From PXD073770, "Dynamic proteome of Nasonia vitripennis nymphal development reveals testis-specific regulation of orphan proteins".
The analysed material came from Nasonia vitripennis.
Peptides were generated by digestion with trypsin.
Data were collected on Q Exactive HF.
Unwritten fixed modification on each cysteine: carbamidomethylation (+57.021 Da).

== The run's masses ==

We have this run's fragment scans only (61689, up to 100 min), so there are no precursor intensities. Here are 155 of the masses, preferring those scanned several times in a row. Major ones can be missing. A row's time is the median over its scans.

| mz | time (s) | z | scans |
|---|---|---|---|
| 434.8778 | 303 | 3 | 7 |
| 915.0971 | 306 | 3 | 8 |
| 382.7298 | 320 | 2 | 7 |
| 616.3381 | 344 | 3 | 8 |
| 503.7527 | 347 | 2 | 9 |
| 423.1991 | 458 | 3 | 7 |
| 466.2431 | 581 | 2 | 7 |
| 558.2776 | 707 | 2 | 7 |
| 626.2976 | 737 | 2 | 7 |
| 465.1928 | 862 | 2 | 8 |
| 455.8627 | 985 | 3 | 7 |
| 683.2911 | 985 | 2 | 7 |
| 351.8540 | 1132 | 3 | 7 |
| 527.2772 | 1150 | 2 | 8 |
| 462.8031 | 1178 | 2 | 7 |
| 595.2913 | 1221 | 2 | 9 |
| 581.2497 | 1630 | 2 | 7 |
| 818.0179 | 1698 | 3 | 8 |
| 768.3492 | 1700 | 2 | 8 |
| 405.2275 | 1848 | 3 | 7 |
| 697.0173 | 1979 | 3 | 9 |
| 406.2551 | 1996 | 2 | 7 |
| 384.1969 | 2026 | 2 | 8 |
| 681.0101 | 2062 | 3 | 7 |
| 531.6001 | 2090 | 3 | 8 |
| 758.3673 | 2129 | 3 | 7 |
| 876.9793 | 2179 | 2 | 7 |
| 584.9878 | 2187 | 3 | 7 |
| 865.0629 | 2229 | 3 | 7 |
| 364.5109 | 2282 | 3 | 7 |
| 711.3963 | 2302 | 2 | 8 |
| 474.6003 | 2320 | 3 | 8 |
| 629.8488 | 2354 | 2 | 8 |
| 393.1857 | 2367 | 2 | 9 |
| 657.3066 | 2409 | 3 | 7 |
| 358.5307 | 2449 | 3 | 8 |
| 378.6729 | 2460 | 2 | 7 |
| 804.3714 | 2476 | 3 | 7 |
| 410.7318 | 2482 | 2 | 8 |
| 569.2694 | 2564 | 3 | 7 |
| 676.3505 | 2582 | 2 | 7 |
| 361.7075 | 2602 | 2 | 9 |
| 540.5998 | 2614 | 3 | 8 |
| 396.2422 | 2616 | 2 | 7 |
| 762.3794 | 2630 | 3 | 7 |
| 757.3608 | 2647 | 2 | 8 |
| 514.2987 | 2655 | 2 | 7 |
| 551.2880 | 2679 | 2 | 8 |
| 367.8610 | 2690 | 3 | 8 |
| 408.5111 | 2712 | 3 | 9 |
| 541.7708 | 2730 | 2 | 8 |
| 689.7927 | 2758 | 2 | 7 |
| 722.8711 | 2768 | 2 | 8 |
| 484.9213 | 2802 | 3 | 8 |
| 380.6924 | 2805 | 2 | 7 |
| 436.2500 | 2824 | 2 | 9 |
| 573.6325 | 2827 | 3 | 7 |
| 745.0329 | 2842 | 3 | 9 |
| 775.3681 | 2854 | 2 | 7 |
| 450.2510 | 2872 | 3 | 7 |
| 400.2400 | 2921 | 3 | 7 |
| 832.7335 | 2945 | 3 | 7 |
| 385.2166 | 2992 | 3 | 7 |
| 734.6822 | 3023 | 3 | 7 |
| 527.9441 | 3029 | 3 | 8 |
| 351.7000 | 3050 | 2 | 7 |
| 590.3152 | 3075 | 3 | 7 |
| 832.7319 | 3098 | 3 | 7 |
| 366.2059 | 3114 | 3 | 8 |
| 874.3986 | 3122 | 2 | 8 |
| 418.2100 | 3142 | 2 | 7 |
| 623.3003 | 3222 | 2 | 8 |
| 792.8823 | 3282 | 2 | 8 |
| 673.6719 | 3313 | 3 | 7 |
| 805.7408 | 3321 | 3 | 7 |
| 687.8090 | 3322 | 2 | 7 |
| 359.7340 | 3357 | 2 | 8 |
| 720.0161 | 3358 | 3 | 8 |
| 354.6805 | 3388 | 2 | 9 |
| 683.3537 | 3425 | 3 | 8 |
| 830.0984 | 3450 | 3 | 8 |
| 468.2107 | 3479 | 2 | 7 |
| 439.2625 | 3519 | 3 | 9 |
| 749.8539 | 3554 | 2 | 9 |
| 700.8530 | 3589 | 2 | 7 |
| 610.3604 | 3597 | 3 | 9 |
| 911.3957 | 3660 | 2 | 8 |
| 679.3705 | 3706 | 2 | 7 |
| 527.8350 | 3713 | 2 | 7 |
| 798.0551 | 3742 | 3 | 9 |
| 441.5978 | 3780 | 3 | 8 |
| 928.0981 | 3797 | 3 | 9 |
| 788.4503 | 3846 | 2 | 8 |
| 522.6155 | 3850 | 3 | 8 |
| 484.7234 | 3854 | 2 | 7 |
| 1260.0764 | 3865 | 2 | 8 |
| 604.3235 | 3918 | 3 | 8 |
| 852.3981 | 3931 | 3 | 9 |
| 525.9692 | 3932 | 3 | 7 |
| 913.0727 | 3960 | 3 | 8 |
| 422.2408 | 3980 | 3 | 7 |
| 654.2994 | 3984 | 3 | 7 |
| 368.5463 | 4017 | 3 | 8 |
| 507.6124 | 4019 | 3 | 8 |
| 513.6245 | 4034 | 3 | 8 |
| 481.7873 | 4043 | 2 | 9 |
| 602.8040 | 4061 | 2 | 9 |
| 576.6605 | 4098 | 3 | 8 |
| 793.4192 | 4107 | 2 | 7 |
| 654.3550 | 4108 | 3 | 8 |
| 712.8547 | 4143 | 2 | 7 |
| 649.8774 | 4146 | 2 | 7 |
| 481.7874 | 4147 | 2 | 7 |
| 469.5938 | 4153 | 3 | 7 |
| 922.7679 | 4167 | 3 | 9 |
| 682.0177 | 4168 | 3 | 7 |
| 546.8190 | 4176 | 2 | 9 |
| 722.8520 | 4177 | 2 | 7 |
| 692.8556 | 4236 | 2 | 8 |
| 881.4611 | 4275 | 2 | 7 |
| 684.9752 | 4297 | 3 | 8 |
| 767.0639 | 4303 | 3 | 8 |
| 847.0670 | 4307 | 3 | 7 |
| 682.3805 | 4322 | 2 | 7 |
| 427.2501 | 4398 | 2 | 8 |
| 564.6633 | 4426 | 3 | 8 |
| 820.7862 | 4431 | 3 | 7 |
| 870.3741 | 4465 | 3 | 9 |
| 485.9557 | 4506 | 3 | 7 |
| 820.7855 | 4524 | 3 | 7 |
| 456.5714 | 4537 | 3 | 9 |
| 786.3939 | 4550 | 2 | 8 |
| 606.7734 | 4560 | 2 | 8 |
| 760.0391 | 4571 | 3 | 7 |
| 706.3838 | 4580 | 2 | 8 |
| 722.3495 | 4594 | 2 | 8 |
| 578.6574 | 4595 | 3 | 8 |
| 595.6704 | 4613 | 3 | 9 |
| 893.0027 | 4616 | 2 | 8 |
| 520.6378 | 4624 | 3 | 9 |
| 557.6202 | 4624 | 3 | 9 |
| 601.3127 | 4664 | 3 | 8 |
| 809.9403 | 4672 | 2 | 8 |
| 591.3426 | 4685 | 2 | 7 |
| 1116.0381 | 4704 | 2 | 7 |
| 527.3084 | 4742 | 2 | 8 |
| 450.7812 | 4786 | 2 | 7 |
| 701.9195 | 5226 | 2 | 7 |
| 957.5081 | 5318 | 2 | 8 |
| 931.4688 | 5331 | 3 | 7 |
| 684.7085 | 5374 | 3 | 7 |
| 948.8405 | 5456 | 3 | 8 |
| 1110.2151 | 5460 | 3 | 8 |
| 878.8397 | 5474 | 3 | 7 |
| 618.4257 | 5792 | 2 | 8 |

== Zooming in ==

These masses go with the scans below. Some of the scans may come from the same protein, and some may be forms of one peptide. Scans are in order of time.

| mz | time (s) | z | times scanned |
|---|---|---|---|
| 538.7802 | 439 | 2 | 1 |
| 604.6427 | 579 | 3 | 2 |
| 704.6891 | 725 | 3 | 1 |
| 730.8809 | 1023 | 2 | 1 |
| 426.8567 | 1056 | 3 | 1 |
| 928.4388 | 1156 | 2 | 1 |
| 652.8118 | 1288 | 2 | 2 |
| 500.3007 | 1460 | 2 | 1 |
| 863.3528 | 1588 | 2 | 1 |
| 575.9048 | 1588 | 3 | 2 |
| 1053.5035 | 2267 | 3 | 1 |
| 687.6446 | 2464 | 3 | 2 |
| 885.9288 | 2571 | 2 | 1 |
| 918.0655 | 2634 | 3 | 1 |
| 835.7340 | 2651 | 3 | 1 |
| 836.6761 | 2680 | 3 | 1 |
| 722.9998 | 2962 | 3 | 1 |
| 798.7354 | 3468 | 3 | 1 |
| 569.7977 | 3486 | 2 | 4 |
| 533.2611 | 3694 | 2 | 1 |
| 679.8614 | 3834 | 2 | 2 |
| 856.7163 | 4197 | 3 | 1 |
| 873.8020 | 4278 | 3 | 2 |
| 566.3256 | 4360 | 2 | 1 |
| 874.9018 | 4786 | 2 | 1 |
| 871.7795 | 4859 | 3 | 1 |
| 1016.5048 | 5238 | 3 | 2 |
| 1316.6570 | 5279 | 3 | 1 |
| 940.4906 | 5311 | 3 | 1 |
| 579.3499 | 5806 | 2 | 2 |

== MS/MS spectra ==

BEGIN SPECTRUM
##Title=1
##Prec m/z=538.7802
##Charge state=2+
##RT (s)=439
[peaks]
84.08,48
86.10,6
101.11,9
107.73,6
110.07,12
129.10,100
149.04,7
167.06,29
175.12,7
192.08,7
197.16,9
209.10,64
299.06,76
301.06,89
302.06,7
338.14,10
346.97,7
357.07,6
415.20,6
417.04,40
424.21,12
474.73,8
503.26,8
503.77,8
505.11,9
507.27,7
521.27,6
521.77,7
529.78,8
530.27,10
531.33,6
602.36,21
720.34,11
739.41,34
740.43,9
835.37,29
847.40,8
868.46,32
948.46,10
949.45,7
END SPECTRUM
Best candidate: AHEHAATIAR [good, 90%]
Assigned peaks: y1+ = 175.12, y5+ = 531.33, y6+ = 602.36, y7+ = 739.41, y8+ = 868.46, y9++ = 503.26, b2+ = 209.10, b3+ = 338.14, precursor-H2O++ = 529.78, precursor-NH3++ = 530.27, L/I immonium = 86.10, H immonium = 110.07, y9++ 13C = 503.77

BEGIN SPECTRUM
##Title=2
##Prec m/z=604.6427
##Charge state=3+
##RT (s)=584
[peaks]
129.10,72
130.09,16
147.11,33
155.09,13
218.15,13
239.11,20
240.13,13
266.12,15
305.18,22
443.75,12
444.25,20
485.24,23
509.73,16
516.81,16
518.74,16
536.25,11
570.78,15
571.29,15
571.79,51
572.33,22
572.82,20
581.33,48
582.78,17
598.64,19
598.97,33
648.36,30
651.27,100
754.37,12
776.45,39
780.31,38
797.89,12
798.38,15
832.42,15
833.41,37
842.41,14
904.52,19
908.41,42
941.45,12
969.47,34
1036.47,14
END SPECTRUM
Best candidate: SDREYASNISALSTLGK [tentative, 45%]; or anything else [tentative, 55%]
Assigned peaks: y1+ = 147.11, y8+ = 776.45, y12++ = 581.33, b5+ = 651.27, b9+ = 1036.47, b9++ = 518.74, b16++ = 833.41, y1-H2O+ = 129.10, y1-NH3+ = 130.09, y12-H2O++ = 572.33, y12-NH3++ = 572.82, b9-H2O++ = 509.73, precursor-H2O+++ = 598.64, precursor-NH3+++ = 598.97

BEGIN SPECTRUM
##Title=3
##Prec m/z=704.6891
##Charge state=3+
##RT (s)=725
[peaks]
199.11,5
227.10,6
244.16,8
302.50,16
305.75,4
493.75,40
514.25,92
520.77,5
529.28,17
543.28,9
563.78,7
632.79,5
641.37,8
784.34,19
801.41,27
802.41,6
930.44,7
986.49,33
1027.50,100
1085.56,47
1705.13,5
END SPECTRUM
Best candidate: KKAGAGEASADVPEGEENKPK [good, 90%]
Assigned peaks: y2+ = 244.16, y7+ = 801.41, y8+ = 930.44, y9+ = 1027.50, y9++ = 514.25, y10++ = 563.78, b11+ = 986.49, b11++ = 493.75, b12+ = 1085.56, b12++ = 543.28, internal-PE-CO = 199.11, internal-PE = 227.10

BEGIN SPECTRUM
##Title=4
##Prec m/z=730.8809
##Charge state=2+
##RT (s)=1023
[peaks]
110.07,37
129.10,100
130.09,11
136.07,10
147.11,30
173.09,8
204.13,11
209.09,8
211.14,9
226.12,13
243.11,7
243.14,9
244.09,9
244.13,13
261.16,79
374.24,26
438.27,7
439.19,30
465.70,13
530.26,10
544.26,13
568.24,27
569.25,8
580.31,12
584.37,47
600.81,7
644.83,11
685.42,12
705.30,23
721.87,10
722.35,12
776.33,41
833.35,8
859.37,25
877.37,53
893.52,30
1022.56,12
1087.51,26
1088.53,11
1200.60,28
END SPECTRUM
Best candidate: TAEHEHATPLLNK [firm, 99%]
Assigned peaks: y1+ = 147.11, y2+ = 261.16, y3+ = 374.24, y5+ = 584.37, y6+ = 685.42, y8+ = 893.52, y9+ = 1022.56, y10++ = 580.31, y11++ = 644.83, b2+ = 173.09, b4+ = 439.19, b5+ = 568.24, b6+ = 705.30, b7+ = 776.33, b8+ = 877.37, b10+ = 1087.51, b10++ = 544.26, b11+ = 1200.60, b11++ = 600.81, y1-H2O+ = 129.10, y1-NH3+ = 130.09, y2-H2O+ = 243.14, y2-NH3+ = 244.13, b8-H2O+ = 859.37, precursor-H2O++ = 721.87, internal-PL = 211.14, internal-PLLN = 438.27, H immonium = 110.07

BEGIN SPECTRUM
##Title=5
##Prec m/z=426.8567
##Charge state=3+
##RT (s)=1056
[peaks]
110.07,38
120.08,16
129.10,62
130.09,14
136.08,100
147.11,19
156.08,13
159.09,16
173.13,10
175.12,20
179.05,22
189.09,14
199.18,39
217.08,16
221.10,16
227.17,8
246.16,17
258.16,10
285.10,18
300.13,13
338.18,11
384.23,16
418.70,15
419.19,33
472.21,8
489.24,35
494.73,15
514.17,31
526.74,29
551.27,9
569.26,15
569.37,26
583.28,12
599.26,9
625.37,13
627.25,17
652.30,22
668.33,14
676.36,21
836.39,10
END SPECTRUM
Best candidate: M(ox)HNDIYNEAR [firm, 99%]
Assigned peaks: y1+ = 175.12, y2+ = 246.16, y4+ = 489.24, y5+ = 652.30, b2+ = 285.10, b4+ = 514.17, b5+ = 627.25, y4-NH3+ = 472.21, b2-CH4SO+ = 221.10, a5+ = 599.26, H immonium = 110.07, Y immonium = 136.08

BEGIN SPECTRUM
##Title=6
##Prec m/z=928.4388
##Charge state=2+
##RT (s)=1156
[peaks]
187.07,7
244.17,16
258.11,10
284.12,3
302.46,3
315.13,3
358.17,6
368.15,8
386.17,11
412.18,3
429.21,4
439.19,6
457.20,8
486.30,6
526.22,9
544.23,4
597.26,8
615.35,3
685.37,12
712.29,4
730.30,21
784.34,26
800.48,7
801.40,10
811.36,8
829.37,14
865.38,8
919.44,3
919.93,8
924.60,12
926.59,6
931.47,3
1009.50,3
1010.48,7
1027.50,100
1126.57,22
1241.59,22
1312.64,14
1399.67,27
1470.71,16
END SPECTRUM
Relative to scan 3, the neutral mass is about 256.18 Da lighter. Recurring here: that scan's y2+, y7+ and y9+. Moved by the same mass: that scan's b11+ to 730.30 (b9+ here), b12+ to 829.37 (b10+ here).
Best candidate: AGAGEASADVPEGEENKPK [firm, 99%]
Assigned peaks: y2+ = 244.17, y4+ = 486.30, y5+ = 615.35, y7+ = 801.40, y9+ = 1027.50, y10+ = 1126.57, y11+ = 1241.59, y12+ = 1312.64, y13+ = 1399.67, y14+ = 1470.71, b5+ = 386.17, b6+ = 457.20, b7+ = 544.23, b9+ = 730.30, b10+ = 829.37, y9-H2O+ = 1009.50, y9-NH3+ = 1010.48, b5-H2O+ = 368.15, b6-H2O+ = 439.19, b7-H2O+ = 526.22, b8-H2O+ = 597.26, b9-H2O+ = 712.29, b10-H2O+ = 811.36, a5+ = 358.17, a6+ = 429.21, precursor-H2O++ = 919.44, precursor-NH3++ = 919.93, internal-GE = 187.07, internal-AGE = 258.11, internal-PEG = 284.12, internal-GAGE = 315.13

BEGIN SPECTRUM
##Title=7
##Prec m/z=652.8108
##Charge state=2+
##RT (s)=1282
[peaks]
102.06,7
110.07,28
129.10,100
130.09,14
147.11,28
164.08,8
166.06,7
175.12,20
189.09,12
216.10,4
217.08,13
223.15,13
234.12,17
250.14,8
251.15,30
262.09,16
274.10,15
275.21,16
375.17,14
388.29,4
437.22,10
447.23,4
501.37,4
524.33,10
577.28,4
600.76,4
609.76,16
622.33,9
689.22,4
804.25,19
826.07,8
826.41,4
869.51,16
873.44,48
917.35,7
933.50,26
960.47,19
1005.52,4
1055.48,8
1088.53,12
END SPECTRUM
Best candidate: SEGASPSIESANR [firm, 99%]
Assigned peaks: y1+ = 175.12, y4+ = 447.23, y8+ = 873.44, y8++ = 437.22, y9+ = 960.47, y11+ = 1088.53, b2+ = 217.08, b3+ = 274.10, a2+ = 189.09, internal-GAS = 216.10, E immonium = 102.06

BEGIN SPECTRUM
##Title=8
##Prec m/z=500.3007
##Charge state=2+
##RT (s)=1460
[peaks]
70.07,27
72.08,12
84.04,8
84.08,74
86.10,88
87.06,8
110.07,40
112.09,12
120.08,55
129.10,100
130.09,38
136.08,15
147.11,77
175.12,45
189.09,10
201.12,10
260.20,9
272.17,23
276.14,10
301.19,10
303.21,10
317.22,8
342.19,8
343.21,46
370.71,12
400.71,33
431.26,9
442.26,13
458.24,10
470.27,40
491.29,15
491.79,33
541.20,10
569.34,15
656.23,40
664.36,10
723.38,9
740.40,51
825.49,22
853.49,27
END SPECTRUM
Best candidate: RLIGENGLK [firm, 99%]
Assigned peaks: y1+ = 147.11, y2+ = 260.20, y3+ = 317.22, y4+ = 431.26, b5+ = 569.34, b6++ = 342.19, b7+ = 740.40, b7++ = 370.71, b8+ = 853.49, y1-H2O+ = 129.10, y1-NH3+ = 130.09, b7-NH3+ = 723.38, a8+ = 825.49, precursor-H2O++ = 491.29, precursor-NH3++ = 491.79, E-H2O immonium = 84.04, K-NH3 immonium = 84.08, L/I immonium = 86.10, N immonium = 87.06, R-NH3 immonium = 112.09

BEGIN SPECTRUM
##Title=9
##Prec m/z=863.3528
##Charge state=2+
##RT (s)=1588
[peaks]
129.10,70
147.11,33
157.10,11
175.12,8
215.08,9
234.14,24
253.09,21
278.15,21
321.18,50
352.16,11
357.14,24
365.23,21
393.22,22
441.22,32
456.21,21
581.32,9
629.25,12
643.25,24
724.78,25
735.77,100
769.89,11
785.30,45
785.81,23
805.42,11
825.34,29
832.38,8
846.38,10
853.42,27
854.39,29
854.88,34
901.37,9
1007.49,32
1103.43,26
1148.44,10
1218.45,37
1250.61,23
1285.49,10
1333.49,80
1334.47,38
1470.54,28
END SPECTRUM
Best candidate: GVVHDDYDCSHYMK [firm, 99%]
Assigned peaks: y1+ = 147.11, y2+ = 278.15, y3+ = 441.22, y6+ = 825.34, y8+ = 1103.43, y9+ = 1218.45, y10+ = 1333.49, y11+ = 1470.54, y11++ = 735.77, y12++ = 785.30, b2+ = 157.10, b4+ = 393.22, b8+ = 901.37, b10+ = 1148.44, b11+ = 1285.49, b11++ = 643.25, b12++ = 724.78, a2+ = 129.10, a4+ = 365.23, internal-HD = 253.09, internal-VHD = 352.16

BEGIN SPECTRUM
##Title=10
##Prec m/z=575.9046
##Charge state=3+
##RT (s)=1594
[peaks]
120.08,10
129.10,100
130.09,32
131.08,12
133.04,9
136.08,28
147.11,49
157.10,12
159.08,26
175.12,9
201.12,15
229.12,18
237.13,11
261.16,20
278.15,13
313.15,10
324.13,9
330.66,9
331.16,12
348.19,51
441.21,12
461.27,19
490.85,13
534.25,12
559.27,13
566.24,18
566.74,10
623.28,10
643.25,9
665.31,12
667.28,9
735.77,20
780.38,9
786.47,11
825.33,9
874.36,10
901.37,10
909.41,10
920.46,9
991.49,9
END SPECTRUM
Same neutral mass as scan 9, in a different charge state and at about the same time. The peaks in common include scan 9's b2+, b8+, b11++, y1+, y2+, y3+, y6+ and y11++.
Best candidate: GVVHDDYDCSHYMK [firm, 99%]
Assigned peaks: y1+ = 147.11, y2+ = 278.15, y3+ = 441.21, y5+ = 665.31, y6+ = 825.33, y11++ = 735.77, y11+++ = 490.85, b2+ = 157.10, b6+ = 623.28, b8+ = 901.37, b11++ = 643.25, y1-NH3+ = 130.09, a2+ = 129.10, internal-VH = 237.13, C(cam) immonium = 133.04, Y immonium = 136.08

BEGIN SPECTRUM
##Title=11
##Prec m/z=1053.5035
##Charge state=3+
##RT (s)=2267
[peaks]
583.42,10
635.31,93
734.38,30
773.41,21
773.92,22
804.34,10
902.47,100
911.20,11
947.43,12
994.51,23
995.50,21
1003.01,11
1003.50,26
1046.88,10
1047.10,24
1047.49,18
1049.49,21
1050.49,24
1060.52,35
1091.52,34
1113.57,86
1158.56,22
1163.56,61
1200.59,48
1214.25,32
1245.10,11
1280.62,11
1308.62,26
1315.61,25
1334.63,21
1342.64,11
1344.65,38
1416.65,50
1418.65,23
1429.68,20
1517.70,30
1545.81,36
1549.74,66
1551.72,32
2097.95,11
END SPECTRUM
Best candidate: STGPGAAGPGGHLPGQSPTSQDSPNPAVSTGNTR picked at isotope +1 [good, 90%]
Assigned peaks: y6+ = 635.31, y7+ = 734.38, y9+ = 902.47, y11+ = 1113.57, y12+ = 1200.59, y13+ = 1315.61, y21++ = 1049.49, y27++ = 1308.62, b12+ = 947.43, b13+ = 1060.52, b16+ = 1342.64, b17+ = 1429.68, precursor-NH3+++ = 1047.49

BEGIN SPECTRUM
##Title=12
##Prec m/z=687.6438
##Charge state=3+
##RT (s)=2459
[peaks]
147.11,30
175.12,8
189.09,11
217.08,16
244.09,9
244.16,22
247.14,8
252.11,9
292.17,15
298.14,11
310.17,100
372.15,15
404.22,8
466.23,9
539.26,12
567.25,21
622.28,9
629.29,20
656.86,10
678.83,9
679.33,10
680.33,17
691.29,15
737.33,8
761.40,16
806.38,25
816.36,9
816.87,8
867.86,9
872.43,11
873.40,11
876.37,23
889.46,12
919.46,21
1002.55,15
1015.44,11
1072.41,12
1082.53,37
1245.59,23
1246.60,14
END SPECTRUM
Best candidate: DTVNHIGYDDSSKGFDYK [firm, 99%]
Assigned peaks: y1+ = 147.11, y2+ = 310.17, y5+ = 629.29, y8++ = 466.23, y12++ = 691.29, y14++ = 816.36, b2+ = 217.08, b5+ = 567.25, b6+ = 680.33, b9+ = 1015.44, b16++ = 876.37, y2-H2O+ = 292.17, b3-H2O+ = 298.14, b16-NH3++ = 867.86, a2+ = 189.09, a5+ = 539.26, internal-NH = 252.11
Another precursor seems to contribute: NEQLQSGLEEVK (2+), giving b2+ = 244.09, b3+ = 372.15, y7+ = 761.40, y8+ = 889.46, y9+ = 1002.55

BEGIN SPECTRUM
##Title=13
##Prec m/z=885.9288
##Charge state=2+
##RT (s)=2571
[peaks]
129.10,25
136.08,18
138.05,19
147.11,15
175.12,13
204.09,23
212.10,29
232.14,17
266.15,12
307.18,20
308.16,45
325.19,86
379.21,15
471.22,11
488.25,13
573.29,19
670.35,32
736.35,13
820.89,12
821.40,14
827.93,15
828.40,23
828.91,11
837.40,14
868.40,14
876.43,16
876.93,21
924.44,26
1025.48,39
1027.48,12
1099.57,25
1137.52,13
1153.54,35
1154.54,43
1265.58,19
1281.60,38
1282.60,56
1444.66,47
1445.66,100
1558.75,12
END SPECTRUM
Best candidate: NPIYQQTSTYGHFGR picked at isotope +2 [firm, 98%]
Assigned peaks: y1+ = 175.12, y2+ = 232.14, y3+ = 379.21, y5+ = 573.29, y6+ = 736.35, y7+ = 837.40, y8+ = 924.44, y9+ = 1025.48, y10+ = 1153.54, y11+ = 1281.60, y12+ = 1444.66, b2+ = 212.10, b3+ = 325.19, b4+ = 488.25, b3-H2O+ = 307.18, b3-NH3+ = 308.16, b4-NH3+ = 471.22, Y immonium = 136.08, y10+ 13C = 1154.54, y11+ 13C = 1282.60, y12+ 13C = 1445.66

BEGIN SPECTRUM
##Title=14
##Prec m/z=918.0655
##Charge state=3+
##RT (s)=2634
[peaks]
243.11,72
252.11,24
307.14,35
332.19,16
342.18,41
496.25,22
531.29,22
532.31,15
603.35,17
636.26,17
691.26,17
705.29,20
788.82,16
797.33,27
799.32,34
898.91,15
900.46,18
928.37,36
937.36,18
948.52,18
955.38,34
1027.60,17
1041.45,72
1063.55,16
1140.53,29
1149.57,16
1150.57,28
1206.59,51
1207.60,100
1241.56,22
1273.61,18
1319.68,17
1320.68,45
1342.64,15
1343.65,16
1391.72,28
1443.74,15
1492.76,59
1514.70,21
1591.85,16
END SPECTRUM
Best candidate: NHCAAHYTPNAGDTTVLEYDDVCK picked at isotope +1 [good, 90%]
Assigned peaks: y2+ = 307.14, y5+ = 636.26, y6+ = 799.32, y7+ = 928.37, y8+ = 1041.45, y9+ = 1140.53, y10+ = 1241.56, y11+ = 1342.64, y16++ = 898.91, b2+ = 252.11, b6+ = 691.26, b8+ = 955.38, b13++ = 705.29, b8-H2O+ = 937.36, b15-H2O++ = 797.33, internal-NAG = 243.11

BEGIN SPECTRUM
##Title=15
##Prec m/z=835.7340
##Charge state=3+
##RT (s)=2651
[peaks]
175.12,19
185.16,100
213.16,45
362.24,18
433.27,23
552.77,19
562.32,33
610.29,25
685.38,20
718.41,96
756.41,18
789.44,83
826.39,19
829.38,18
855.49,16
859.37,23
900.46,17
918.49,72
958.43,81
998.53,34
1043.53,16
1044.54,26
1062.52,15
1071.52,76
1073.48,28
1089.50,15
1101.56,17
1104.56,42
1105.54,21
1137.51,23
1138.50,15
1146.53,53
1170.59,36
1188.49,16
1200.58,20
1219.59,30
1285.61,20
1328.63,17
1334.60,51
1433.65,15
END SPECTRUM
Best candidate: LVDEEKDEIVDDGEEAGVEASKK picked at isotope +1 [firm, 99%]
Assigned peaks: y3+ = 362.24, y4+ = 433.27, y5+ = 562.32, y7+ = 718.41, y8+ = 789.44, y9+ = 918.49, y11+ = 1104.56, y11++ = 552.77, y12+ = 1219.59, y12++ = 610.29, y13+ = 1334.60, y14+ = 1433.65, y21++ = 1146.53, b2+ = 213.16, b7+ = 829.38, b8+ = 958.43, b9+ = 1071.52, b10+ = 1170.59, b11+ = 1285.61, y9-H2O+ = 900.46, y21-H2O++ = 1137.51, a2+ = 185.16, a9+ = 1043.53

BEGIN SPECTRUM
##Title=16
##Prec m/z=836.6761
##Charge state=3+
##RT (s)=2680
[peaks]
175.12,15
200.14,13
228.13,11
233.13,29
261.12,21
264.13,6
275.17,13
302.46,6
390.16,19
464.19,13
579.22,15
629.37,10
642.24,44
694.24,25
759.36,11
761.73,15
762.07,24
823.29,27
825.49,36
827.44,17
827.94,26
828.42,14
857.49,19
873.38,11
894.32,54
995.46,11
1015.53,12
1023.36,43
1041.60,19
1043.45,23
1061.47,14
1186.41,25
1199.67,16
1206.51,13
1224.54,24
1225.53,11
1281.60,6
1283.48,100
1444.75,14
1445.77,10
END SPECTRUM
Best candidate: not identified

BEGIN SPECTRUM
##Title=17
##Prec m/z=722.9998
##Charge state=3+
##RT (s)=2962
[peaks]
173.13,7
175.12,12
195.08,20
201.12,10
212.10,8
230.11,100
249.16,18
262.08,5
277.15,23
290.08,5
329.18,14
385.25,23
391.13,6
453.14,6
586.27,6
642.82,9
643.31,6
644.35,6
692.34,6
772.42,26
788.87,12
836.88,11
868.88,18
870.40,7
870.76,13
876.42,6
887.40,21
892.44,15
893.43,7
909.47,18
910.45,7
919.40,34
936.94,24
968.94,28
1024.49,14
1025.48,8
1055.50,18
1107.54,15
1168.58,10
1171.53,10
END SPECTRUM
Best candidate: TQVTCEYIM(ox)DHGACVPIR picked at isotope +1 [firm, 99%]
Assigned peaks: y1+ = 175.12, y3+ = 385.25, y5+ = 644.35, y7+ = 772.42, y8+ = 909.47, y9+ = 1024.49, y10+ = 1171.53, y10++ = 586.27, y11++ = 642.82, y13++ = 788.87, y14++ = 868.88, y15++ = 919.40, y16++ = 968.94, b2+ = 230.11, b3+ = 329.18, y8-NH3+ = 892.44, y10-CH4SO+ = 1107.54, y14-CH4SO++ = 836.88, y15-CH4SO++ = 887.40, y16-CH4SO++ = 936.94, b2-H2O+ = 212.10, internal-VT-CO = 173.13, internal-VT = 201.12, internal-YI-CO = 249.16, internal-TC = 262.08, internal-YI = 277.15, internal-CE = 290.08, internal-TCE = 391.13, internal-CEY = 453.14

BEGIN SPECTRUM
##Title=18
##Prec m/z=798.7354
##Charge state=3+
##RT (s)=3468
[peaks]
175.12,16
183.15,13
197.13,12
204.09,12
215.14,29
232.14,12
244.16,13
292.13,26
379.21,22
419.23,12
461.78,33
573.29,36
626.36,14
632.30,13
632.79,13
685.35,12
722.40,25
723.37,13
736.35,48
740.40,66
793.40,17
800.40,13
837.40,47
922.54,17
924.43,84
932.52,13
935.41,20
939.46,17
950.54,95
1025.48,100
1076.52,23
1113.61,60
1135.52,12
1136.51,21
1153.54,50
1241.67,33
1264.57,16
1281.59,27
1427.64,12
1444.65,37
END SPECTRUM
Best candidate: ELNLRNPIYQQTSTYGHFGR [firm, 99%]
Assigned peaks: y1+ = 175.12, y2+ = 232.14, y3+ = 379.21, y5+ = 573.29, y6+ = 736.35, y7+ = 837.40, y8+ = 924.43, y9+ = 1025.48, y10+ = 1153.54, y11+ = 1281.59, y12+ = 1444.65, y18++ = 1076.52, b5+ = 626.36, b6+ = 740.40, b7++ = 419.23, b8+ = 950.54, b9+ = 1113.61, b10+ = 1241.67, b11++ = 685.35, y10-H2O+ = 1135.52, y10-NH3+ = 1136.51, y11-NH3+ = 1264.57, y11-H2O++ = 632.30, y11-NH3++ = 632.79, y12-NH3+ = 1427.64, b6-H2O+ = 722.40, b6-NH3+ = 723.37, b8-H2O+ = 932.52, a2+ = 215.14, a8+ = 922.54, internal-YQ = 292.13

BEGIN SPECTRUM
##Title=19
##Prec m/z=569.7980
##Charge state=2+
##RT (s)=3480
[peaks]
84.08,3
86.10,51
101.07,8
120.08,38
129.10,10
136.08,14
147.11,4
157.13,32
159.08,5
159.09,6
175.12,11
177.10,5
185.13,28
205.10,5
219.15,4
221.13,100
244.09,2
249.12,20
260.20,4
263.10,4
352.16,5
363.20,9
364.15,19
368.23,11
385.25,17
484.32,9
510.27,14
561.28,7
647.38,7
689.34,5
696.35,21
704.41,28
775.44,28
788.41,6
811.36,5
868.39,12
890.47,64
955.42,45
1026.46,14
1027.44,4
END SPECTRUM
Best candidate: TFDAGYVPLR [firm, 99%]
Assigned peaks: y1+ = 175.12, y3+ = 385.25, y4+ = 484.32, y5+ = 647.38, y6+ = 704.41, y7+ = 775.44, y8+ = 890.47, b2+ = 249.12, b3+ = 364.15, y3-NH3+ = 368.23, y9-H2O++ = 510.27, a2+ = 221.13, precursor-NH3++ = 561.28, internal-DAG = 244.09, internal-FD = 263.10, L/I immonium = 86.10, F immonium = 120.08, Y immonium = 136.08
Another precursor seems to contribute: LASGDWFTSR (2+), giving b2+ = 185.13, y3+ = 363.20, y5+ = 696.35, y7+ = 868.39, y8+ = 955.42, y9+ = 1026.46

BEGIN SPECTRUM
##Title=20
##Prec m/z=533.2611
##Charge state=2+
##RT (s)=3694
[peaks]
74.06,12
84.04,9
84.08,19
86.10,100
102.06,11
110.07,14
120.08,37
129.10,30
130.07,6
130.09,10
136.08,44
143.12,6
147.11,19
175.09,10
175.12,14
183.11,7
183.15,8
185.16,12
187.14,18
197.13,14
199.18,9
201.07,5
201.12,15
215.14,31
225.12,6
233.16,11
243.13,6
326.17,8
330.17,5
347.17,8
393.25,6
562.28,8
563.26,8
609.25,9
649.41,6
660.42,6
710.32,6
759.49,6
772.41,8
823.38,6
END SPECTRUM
Best candidate: no reliable match

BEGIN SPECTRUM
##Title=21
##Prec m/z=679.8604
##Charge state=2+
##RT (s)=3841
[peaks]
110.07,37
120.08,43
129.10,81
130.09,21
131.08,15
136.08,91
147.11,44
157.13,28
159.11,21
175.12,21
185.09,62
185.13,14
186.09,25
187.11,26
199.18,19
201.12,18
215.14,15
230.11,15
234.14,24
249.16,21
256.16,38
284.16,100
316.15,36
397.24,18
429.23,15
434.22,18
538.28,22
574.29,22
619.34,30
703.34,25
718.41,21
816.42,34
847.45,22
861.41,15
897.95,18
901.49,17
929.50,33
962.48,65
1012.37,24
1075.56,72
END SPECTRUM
Best candidate: (ac)-AAVLDEVGKSAEK [firm, 99%]
Assigned peaks: y1+ = 147.11, y4+ = 434.22, y6+ = 619.34, y7+ = 718.41, y8+ = 847.45, y9+ = 962.48, y10+ = 1075.56, y10++ = 538.28, b2+ = 185.09, b3+ = 284.16, b4+ = 397.24, y1-H2O+ = 129.10, y1-NH3+ = 130.09, a3+ = 256.16
Another precursor seems to contribute: SVEILLETPNSR (2+), giving y1+ = 175.12, b2+ = 187.11, b3+ = 316.15, b4+ = 429.23, y5+ = 574.29, y6+ = 703.34, y7+ = 816.42

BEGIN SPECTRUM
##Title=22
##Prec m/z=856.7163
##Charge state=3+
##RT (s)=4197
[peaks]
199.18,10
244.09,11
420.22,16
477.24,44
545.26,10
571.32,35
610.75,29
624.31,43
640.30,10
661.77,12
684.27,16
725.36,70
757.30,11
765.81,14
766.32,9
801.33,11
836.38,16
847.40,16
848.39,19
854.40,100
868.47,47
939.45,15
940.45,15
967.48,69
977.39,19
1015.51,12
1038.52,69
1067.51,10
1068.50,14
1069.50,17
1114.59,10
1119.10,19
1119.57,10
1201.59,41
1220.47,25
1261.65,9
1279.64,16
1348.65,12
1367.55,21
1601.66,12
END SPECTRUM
Best candidate: GGEATRM(ox)EENEFYAIETFGSTGR [firm, 99%]
Assigned peaks: y4+ = 420.22, y5+ = 477.24, y6+ = 624.31, y7+ = 725.36, y8+ = 854.40, y9+ = 967.48, y10+ = 1038.52, y11+ = 1201.59, y12+ = 1348.65, b3+ = 244.09, b9+ = 977.39, b11+ = 1220.47, b11++ = 610.75, b12+ = 1367.55, b12++ = 684.27, b13++ = 765.81, b14+ = 1601.66, b14++ = 801.33, y8-H2O+ = 836.38, b13-NH3++ = 757.30

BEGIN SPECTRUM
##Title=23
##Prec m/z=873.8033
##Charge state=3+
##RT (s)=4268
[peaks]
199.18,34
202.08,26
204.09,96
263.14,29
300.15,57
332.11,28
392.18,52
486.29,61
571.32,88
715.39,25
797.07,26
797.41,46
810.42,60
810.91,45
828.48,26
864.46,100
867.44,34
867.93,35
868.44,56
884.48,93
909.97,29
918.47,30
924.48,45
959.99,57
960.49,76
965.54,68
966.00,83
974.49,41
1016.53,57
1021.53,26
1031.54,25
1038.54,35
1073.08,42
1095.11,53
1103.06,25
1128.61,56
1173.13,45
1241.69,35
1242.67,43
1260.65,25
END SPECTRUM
Best candidate: LCSILLALDAQSPNIAAGVHENRR picked at isotope +1 [good, 90%]
Assigned peaks: y6+ = 810.42, y7+ = 867.44, y16++ = 867.93, y17++ = 924.48, y18++ = 959.99, y19++ = 1016.53, y20++ = 1073.08, y22++ = 1173.13, y16++ 13C = 868.44, y18++ 13C = 960.49

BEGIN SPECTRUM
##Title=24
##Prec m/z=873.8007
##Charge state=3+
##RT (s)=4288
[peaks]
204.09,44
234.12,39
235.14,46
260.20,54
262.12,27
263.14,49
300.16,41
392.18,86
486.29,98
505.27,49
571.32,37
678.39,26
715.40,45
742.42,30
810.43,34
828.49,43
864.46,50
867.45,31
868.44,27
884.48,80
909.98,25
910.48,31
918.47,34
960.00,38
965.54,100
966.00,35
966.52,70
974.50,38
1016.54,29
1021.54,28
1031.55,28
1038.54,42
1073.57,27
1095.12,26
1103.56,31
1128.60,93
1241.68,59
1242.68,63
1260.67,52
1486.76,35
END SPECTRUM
Best candidate: LCSILLALDAQSPNIAAGVHENRR picked at isotope +1 [tentative, 60%]; or anything else [tentative, 40%]
Assigned peaks: y6+ = 810.43, y7+ = 867.45, y9++ = 505.27, y18++ = 960.00, y19++ = 1016.54

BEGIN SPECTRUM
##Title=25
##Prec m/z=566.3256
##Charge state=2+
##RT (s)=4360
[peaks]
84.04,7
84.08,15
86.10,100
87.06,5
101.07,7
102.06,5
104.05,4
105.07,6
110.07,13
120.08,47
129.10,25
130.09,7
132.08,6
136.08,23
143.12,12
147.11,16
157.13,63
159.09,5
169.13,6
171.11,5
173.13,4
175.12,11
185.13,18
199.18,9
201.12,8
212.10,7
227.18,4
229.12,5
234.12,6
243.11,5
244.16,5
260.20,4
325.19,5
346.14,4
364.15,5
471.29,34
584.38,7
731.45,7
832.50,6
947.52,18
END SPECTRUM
Best candidate: AIDTFLPNLK [firm, 99%]
Assigned peaks: y1+ = 147.11, y2+ = 260.20, y4+ = 471.29, y5+ = 584.38, y6+ = 731.45, y7+ = 832.50, y8+ = 947.52, b2+ = 185.13, y1-H2O+ = 129.10, y1-NH3+ = 130.09, a2+ = 157.13, internal-ID-CO = 201.12, internal-PN = 212.10, internal-ID = 229.12, internal-LPN = 325.19, internal-DTF-H2O = 346.14, internal-DTF = 364.15, K-NH3 immonium = 84.08, L/I immonium = 86.10, N immonium = 87.06, F immonium = 120.08

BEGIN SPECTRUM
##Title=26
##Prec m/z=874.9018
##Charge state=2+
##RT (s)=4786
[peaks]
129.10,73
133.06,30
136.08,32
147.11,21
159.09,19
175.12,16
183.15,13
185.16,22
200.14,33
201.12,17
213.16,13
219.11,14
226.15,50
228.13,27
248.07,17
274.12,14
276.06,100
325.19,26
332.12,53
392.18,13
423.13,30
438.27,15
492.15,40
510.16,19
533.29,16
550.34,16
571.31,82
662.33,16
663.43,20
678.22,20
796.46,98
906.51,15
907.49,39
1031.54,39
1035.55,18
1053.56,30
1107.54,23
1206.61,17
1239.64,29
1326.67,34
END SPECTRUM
Best candidate: DCFSWEQPKPLNLD [good, 90%]
Assigned peaks: y5+ = 571.31, y7+ = 796.46, y9+ = 1053.56, y10+ = 1239.64, y11+ = 1326.67, b2+ = 276.06, b3+ = 423.13, b4+ = 510.16, y8-NH3+ = 907.49, y9-H2O+ = 1035.55, b4-H2O+ = 492.15, a2+ = 248.07, internal-LN-CO = 200.14, internal-PK = 226.15, internal-LN = 228.13, internal-SW = 274.12, internal-PLN = 325.19, internal-PLNL = 438.27, internal-PKPLN = 550.34, W immonium = 159.09

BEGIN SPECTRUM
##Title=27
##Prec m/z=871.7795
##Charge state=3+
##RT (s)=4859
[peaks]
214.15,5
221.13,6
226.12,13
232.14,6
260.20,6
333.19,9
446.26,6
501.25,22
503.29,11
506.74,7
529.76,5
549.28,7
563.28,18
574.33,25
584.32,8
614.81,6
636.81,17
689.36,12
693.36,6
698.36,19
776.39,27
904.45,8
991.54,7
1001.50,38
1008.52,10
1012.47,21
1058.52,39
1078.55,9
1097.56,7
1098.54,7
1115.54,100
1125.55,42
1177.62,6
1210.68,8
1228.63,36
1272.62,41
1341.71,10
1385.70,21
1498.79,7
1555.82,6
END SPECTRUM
Best candidate: TVFHVNPCGLFIIGGPQSDAGLTGR [firm, 99%]
Assigned peaks: y2+ = 232.14, y3+ = 333.19, y5+ = 503.29, y6+ = 574.33, y7+ = 689.36, y8+ = 776.39, y9+ = 904.45, y10+ = 1001.50, y10++ = 501.25, y11+ = 1058.52, y11++ = 529.76, y12+ = 1115.54, y13+ = 1228.63, y13++ = 614.81, y14+ = 1341.71, b5+ = 584.32, b6+ = 698.36, b9+ = 1012.47, b9++ = 506.74, b10+ = 1125.55, b10++ = 563.28, b11+ = 1272.62, b11++ = 636.81, b12+ = 1385.70, b12++ = 693.36, b13+ = 1498.79, b14+ = 1555.82, a10+ = 1097.56, internal-PQ = 226.12

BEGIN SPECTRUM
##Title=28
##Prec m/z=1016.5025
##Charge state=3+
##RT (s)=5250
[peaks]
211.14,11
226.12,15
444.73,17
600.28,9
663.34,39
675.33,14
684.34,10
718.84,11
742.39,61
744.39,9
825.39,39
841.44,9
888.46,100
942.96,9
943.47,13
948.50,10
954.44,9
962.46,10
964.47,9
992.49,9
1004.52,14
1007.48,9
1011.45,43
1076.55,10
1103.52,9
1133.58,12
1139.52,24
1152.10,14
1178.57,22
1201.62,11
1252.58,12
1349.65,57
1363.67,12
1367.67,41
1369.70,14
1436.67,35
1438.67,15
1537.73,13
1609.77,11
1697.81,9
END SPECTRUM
Best candidate: unassigned

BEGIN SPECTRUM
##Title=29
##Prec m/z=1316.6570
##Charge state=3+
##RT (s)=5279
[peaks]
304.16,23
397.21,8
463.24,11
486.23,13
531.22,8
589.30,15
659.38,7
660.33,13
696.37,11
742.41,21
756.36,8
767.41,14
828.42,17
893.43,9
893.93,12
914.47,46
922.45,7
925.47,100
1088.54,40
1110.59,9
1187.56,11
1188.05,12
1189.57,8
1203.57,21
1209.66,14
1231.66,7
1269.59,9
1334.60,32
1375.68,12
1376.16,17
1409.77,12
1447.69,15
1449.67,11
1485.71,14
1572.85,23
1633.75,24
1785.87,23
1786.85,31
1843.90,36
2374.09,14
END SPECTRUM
Best candidate: GANKDPIAFPVVSLYPDGNFPIGEIMDYPPAAGIDER picked at isotope +2 [good, 90%]; or GANKDPIAFPVVSLYPDGN(deam)FPIGEIMDYPPAAGIDER picked at isotope +1 [speculative, 5%]
Assigned peaks for the leading candidate: y2+ = 304.16, y5+ = 589.30, y6+ = 660.33, y8+ = 828.42, y9+ = 925.47, y9++ = 463.24, y10+ = 1088.54, y11+ = 1203.57, y12+ = 1334.60, y13+ = 1447.69, y15+ = 1633.75, y17+ = 1843.90, y17++ = 922.45, y22+ = 2374.09, y22++ = 1187.56, b5+ = 486.23, b7+ = 696.37, b8+ = 767.41, b9+ = 914.47, b11+ = 1110.59, b12+ = 1209.66, b14+ = 1409.77, b15+ = 1572.85, internal-DPIA = 397.21, internal-PDGNF = 531.22, internal-PVVSLY = 659.38

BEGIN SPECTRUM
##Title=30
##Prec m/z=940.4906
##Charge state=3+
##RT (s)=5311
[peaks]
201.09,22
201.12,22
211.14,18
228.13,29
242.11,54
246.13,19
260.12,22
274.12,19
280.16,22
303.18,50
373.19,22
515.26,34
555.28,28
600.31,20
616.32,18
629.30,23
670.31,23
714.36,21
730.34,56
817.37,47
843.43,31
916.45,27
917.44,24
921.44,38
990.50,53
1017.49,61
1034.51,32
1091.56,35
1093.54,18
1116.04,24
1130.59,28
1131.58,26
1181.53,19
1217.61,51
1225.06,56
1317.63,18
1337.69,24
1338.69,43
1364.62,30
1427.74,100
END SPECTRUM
Best candidate: CLVQVSYAIGVAEPLSITVFDYGTSK picked at isotope +2 [firm, 99%]
Assigned peaks: y5+ = 555.28, y6+ = 670.31, y7+ = 817.37, y8+ = 916.45, y9+ = 1017.49, y10+ = 1130.59, y11+ = 1217.61, y13+ = 1427.74, y13++ = 714.36, b2+ = 274.12, b3+ = 373.19, b5+ = 600.31, b8+ = 921.44, b9+ = 1034.51, b10+ = 1091.56, a2+ = 246.13, internal-AE = 201.09, internal-LS = 201.12, internal-PL = 211.14, internal-VQ = 228.13

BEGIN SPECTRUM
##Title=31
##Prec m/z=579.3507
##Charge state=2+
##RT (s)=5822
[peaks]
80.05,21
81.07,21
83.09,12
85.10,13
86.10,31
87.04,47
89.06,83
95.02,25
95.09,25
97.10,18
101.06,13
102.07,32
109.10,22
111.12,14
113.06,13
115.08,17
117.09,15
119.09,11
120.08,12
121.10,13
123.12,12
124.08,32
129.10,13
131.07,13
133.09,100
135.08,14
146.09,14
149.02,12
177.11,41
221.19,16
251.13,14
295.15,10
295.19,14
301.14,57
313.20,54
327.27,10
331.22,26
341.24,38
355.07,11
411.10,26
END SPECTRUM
Best candidate: none found

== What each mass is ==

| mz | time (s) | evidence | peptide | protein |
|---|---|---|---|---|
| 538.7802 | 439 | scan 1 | AHEHAATIAR | Armadillo repeat-containing protein 6 homolog (A0A7M7LLX3) |
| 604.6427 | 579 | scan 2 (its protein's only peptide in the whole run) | SDREYASNISALSTLGK (only a guess) | Tyrosine-protein kinase (A0A7M7LQG7), if the peptide is right (rests on one peptide) |
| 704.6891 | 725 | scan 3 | KKAGAGEASADVPEGEENKPK | Methionine aminopeptidase 2 (A0A7M7G2S0) |
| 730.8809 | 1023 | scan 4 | TAEHEHATPLLNK | Armadillo repeat-containing protein 6 homolog (A0A7M7LLX3) |
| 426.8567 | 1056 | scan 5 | M(ox)HNDIYNEAR | Methionine aminopeptidase 2 (A0A7M7G2S0) |
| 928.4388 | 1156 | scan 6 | AGAGEASADVPEGEENKPK | Methionine aminopeptidase 2 (A0A7M7G2S0) |
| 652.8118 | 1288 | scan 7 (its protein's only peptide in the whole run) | SEGASPSIESANR | B-cell lymphoma 9 beta-catenin binding domain-containing protein (A0A7M7QHX1) (rests on one peptide) |
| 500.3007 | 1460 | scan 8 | RLIGENGLK | Methionine aminopeptidase 2 (A0A7M7G2S0) |
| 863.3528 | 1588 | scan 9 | GVVHDDYDCSHYMK | Methionine aminopeptidase 2 (A0A7M7G2S0) |
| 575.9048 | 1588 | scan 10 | GVVHDDYDCSHYMK | Methionine aminopeptidase 2 (A0A7M7G2S0) |
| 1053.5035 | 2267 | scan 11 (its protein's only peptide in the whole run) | STGPGAAGPGGHLPGQSPTSQDSPNPAVSTGNTR picked at isotope +1 | B-cell lymphoma 9 beta-catenin binding domain-containing protein (A0A7M7QHX1) (rests on one peptide) |
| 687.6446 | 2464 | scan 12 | DTVNHIGYDDSSKGFDYK | S-adenosylmethionine synthase (A0A7M7TDD1) |
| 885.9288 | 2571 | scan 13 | NPIYQQTSTYGHFGR picked at isotope +2 | S-adenosylmethionine synthase (A0A7M7TDD1) |
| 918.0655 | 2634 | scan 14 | NHCAAHYTPNAGDTTVLEYDDVCK picked at isotope +1 | Methionine aminopeptidase 2 (A0A7M7G2S0) |
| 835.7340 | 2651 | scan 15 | LVDEEKDEIVDDGEEAGVEASKK picked at isotope +1 | Methionine aminopeptidase 2 (A0A7M7G2S0) |
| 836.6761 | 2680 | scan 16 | unknown | - |
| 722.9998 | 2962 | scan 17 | TQVTCEYIM(ox)DHGACVPIR picked at isotope +1 | S-adenosylmethionine synthase (A0A7M7TDD1) |
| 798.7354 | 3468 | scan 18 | ELNLRNPIYQQTSTYGHFGR | S-adenosylmethionine synthase (A0A7M7TDD1) |
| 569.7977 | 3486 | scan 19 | TFDAGYVPLR | Methionine aminopeptidase 2 (A0A7M7G2S0) |
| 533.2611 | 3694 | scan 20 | unknown | - |
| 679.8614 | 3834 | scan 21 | (ac)-AAVLDEVGKSAEK | Methionine aminopeptidase 2 (A0A7M7G2S0) |
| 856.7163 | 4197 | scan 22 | GGEATRM(ox)EENEFYAIETFGSTGR | Methionine aminopeptidase 2 (A0A7M7G2S0) |
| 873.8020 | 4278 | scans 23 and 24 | LCSILLALDAQSPNIAAGVHENRR picked at isotope +1 | S-adenosylmethionine synthase (A0A7M7TDD1) |
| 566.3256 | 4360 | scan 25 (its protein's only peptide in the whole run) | AIDTFLPNLK | SEC7 domain-containing protein (A0A7M7Q0T6) (rests on one peptide) |
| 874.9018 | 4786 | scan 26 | DCFSWEQPKPLNLD | S-adenosylmethionine synthase (A0A7M7TDD1) |
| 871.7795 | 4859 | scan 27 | TVFHVNPCGLFIIGGPQSDAGLTGR | S-adenosylmethionine synthase (A0A7M7TDD1) |
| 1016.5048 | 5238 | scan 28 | unknown | - |
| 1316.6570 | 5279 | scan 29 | GANKDPIAFPVVSLYPDGNFPIGEIMDYPPAAGIDER picked at isotope +2 | Methionine aminopeptidase 2 (A0A7M7G2S0) |
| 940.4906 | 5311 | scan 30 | CLVQVSYAIGVAEPLSITVFDYGTSK picked at isotope +2 | S-adenosylmethionine synthase (A0A7M7TDD1) |
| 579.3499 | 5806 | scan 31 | unknown | - |

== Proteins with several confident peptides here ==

- Scans 1 and 4: 2 peptides of Armadillo repeat-containing protein 6 homolog (100119665, A0A7M7LLX3). These scans cover residues 72-84 and 229-238 of its 460 residues.
- Scans 3, 5, 6, 8, 9, 10, 14, 15, 19, 21, 22 and 29: 11 peptides of Methionine aminopeptidase 2 (100117535, A0A7M7G2S0). These scans cover residues 2-37, 45-65, 103-139, 156-165, 201-209, 221-244 and 344-390 of its 473 residues.
- Scans 7 and 11: 2 peptides of B-cell lymphoma 9 beta-catenin binding domain-containing protein (A0A7M7QHX1). These scans cover residues 531-564 and 711-723 of its 1368 residues.
- Scans 12, 13, 17, 18, 23, 26, 27 and 30: 8 peptides of S-adenosylmethionine synthase (A0A7M7TDD1). These scans cover residues 93-134, 190-207, 248-272, 322-347 and 371-404 of its 404 residues. Scan 24 may belong here too.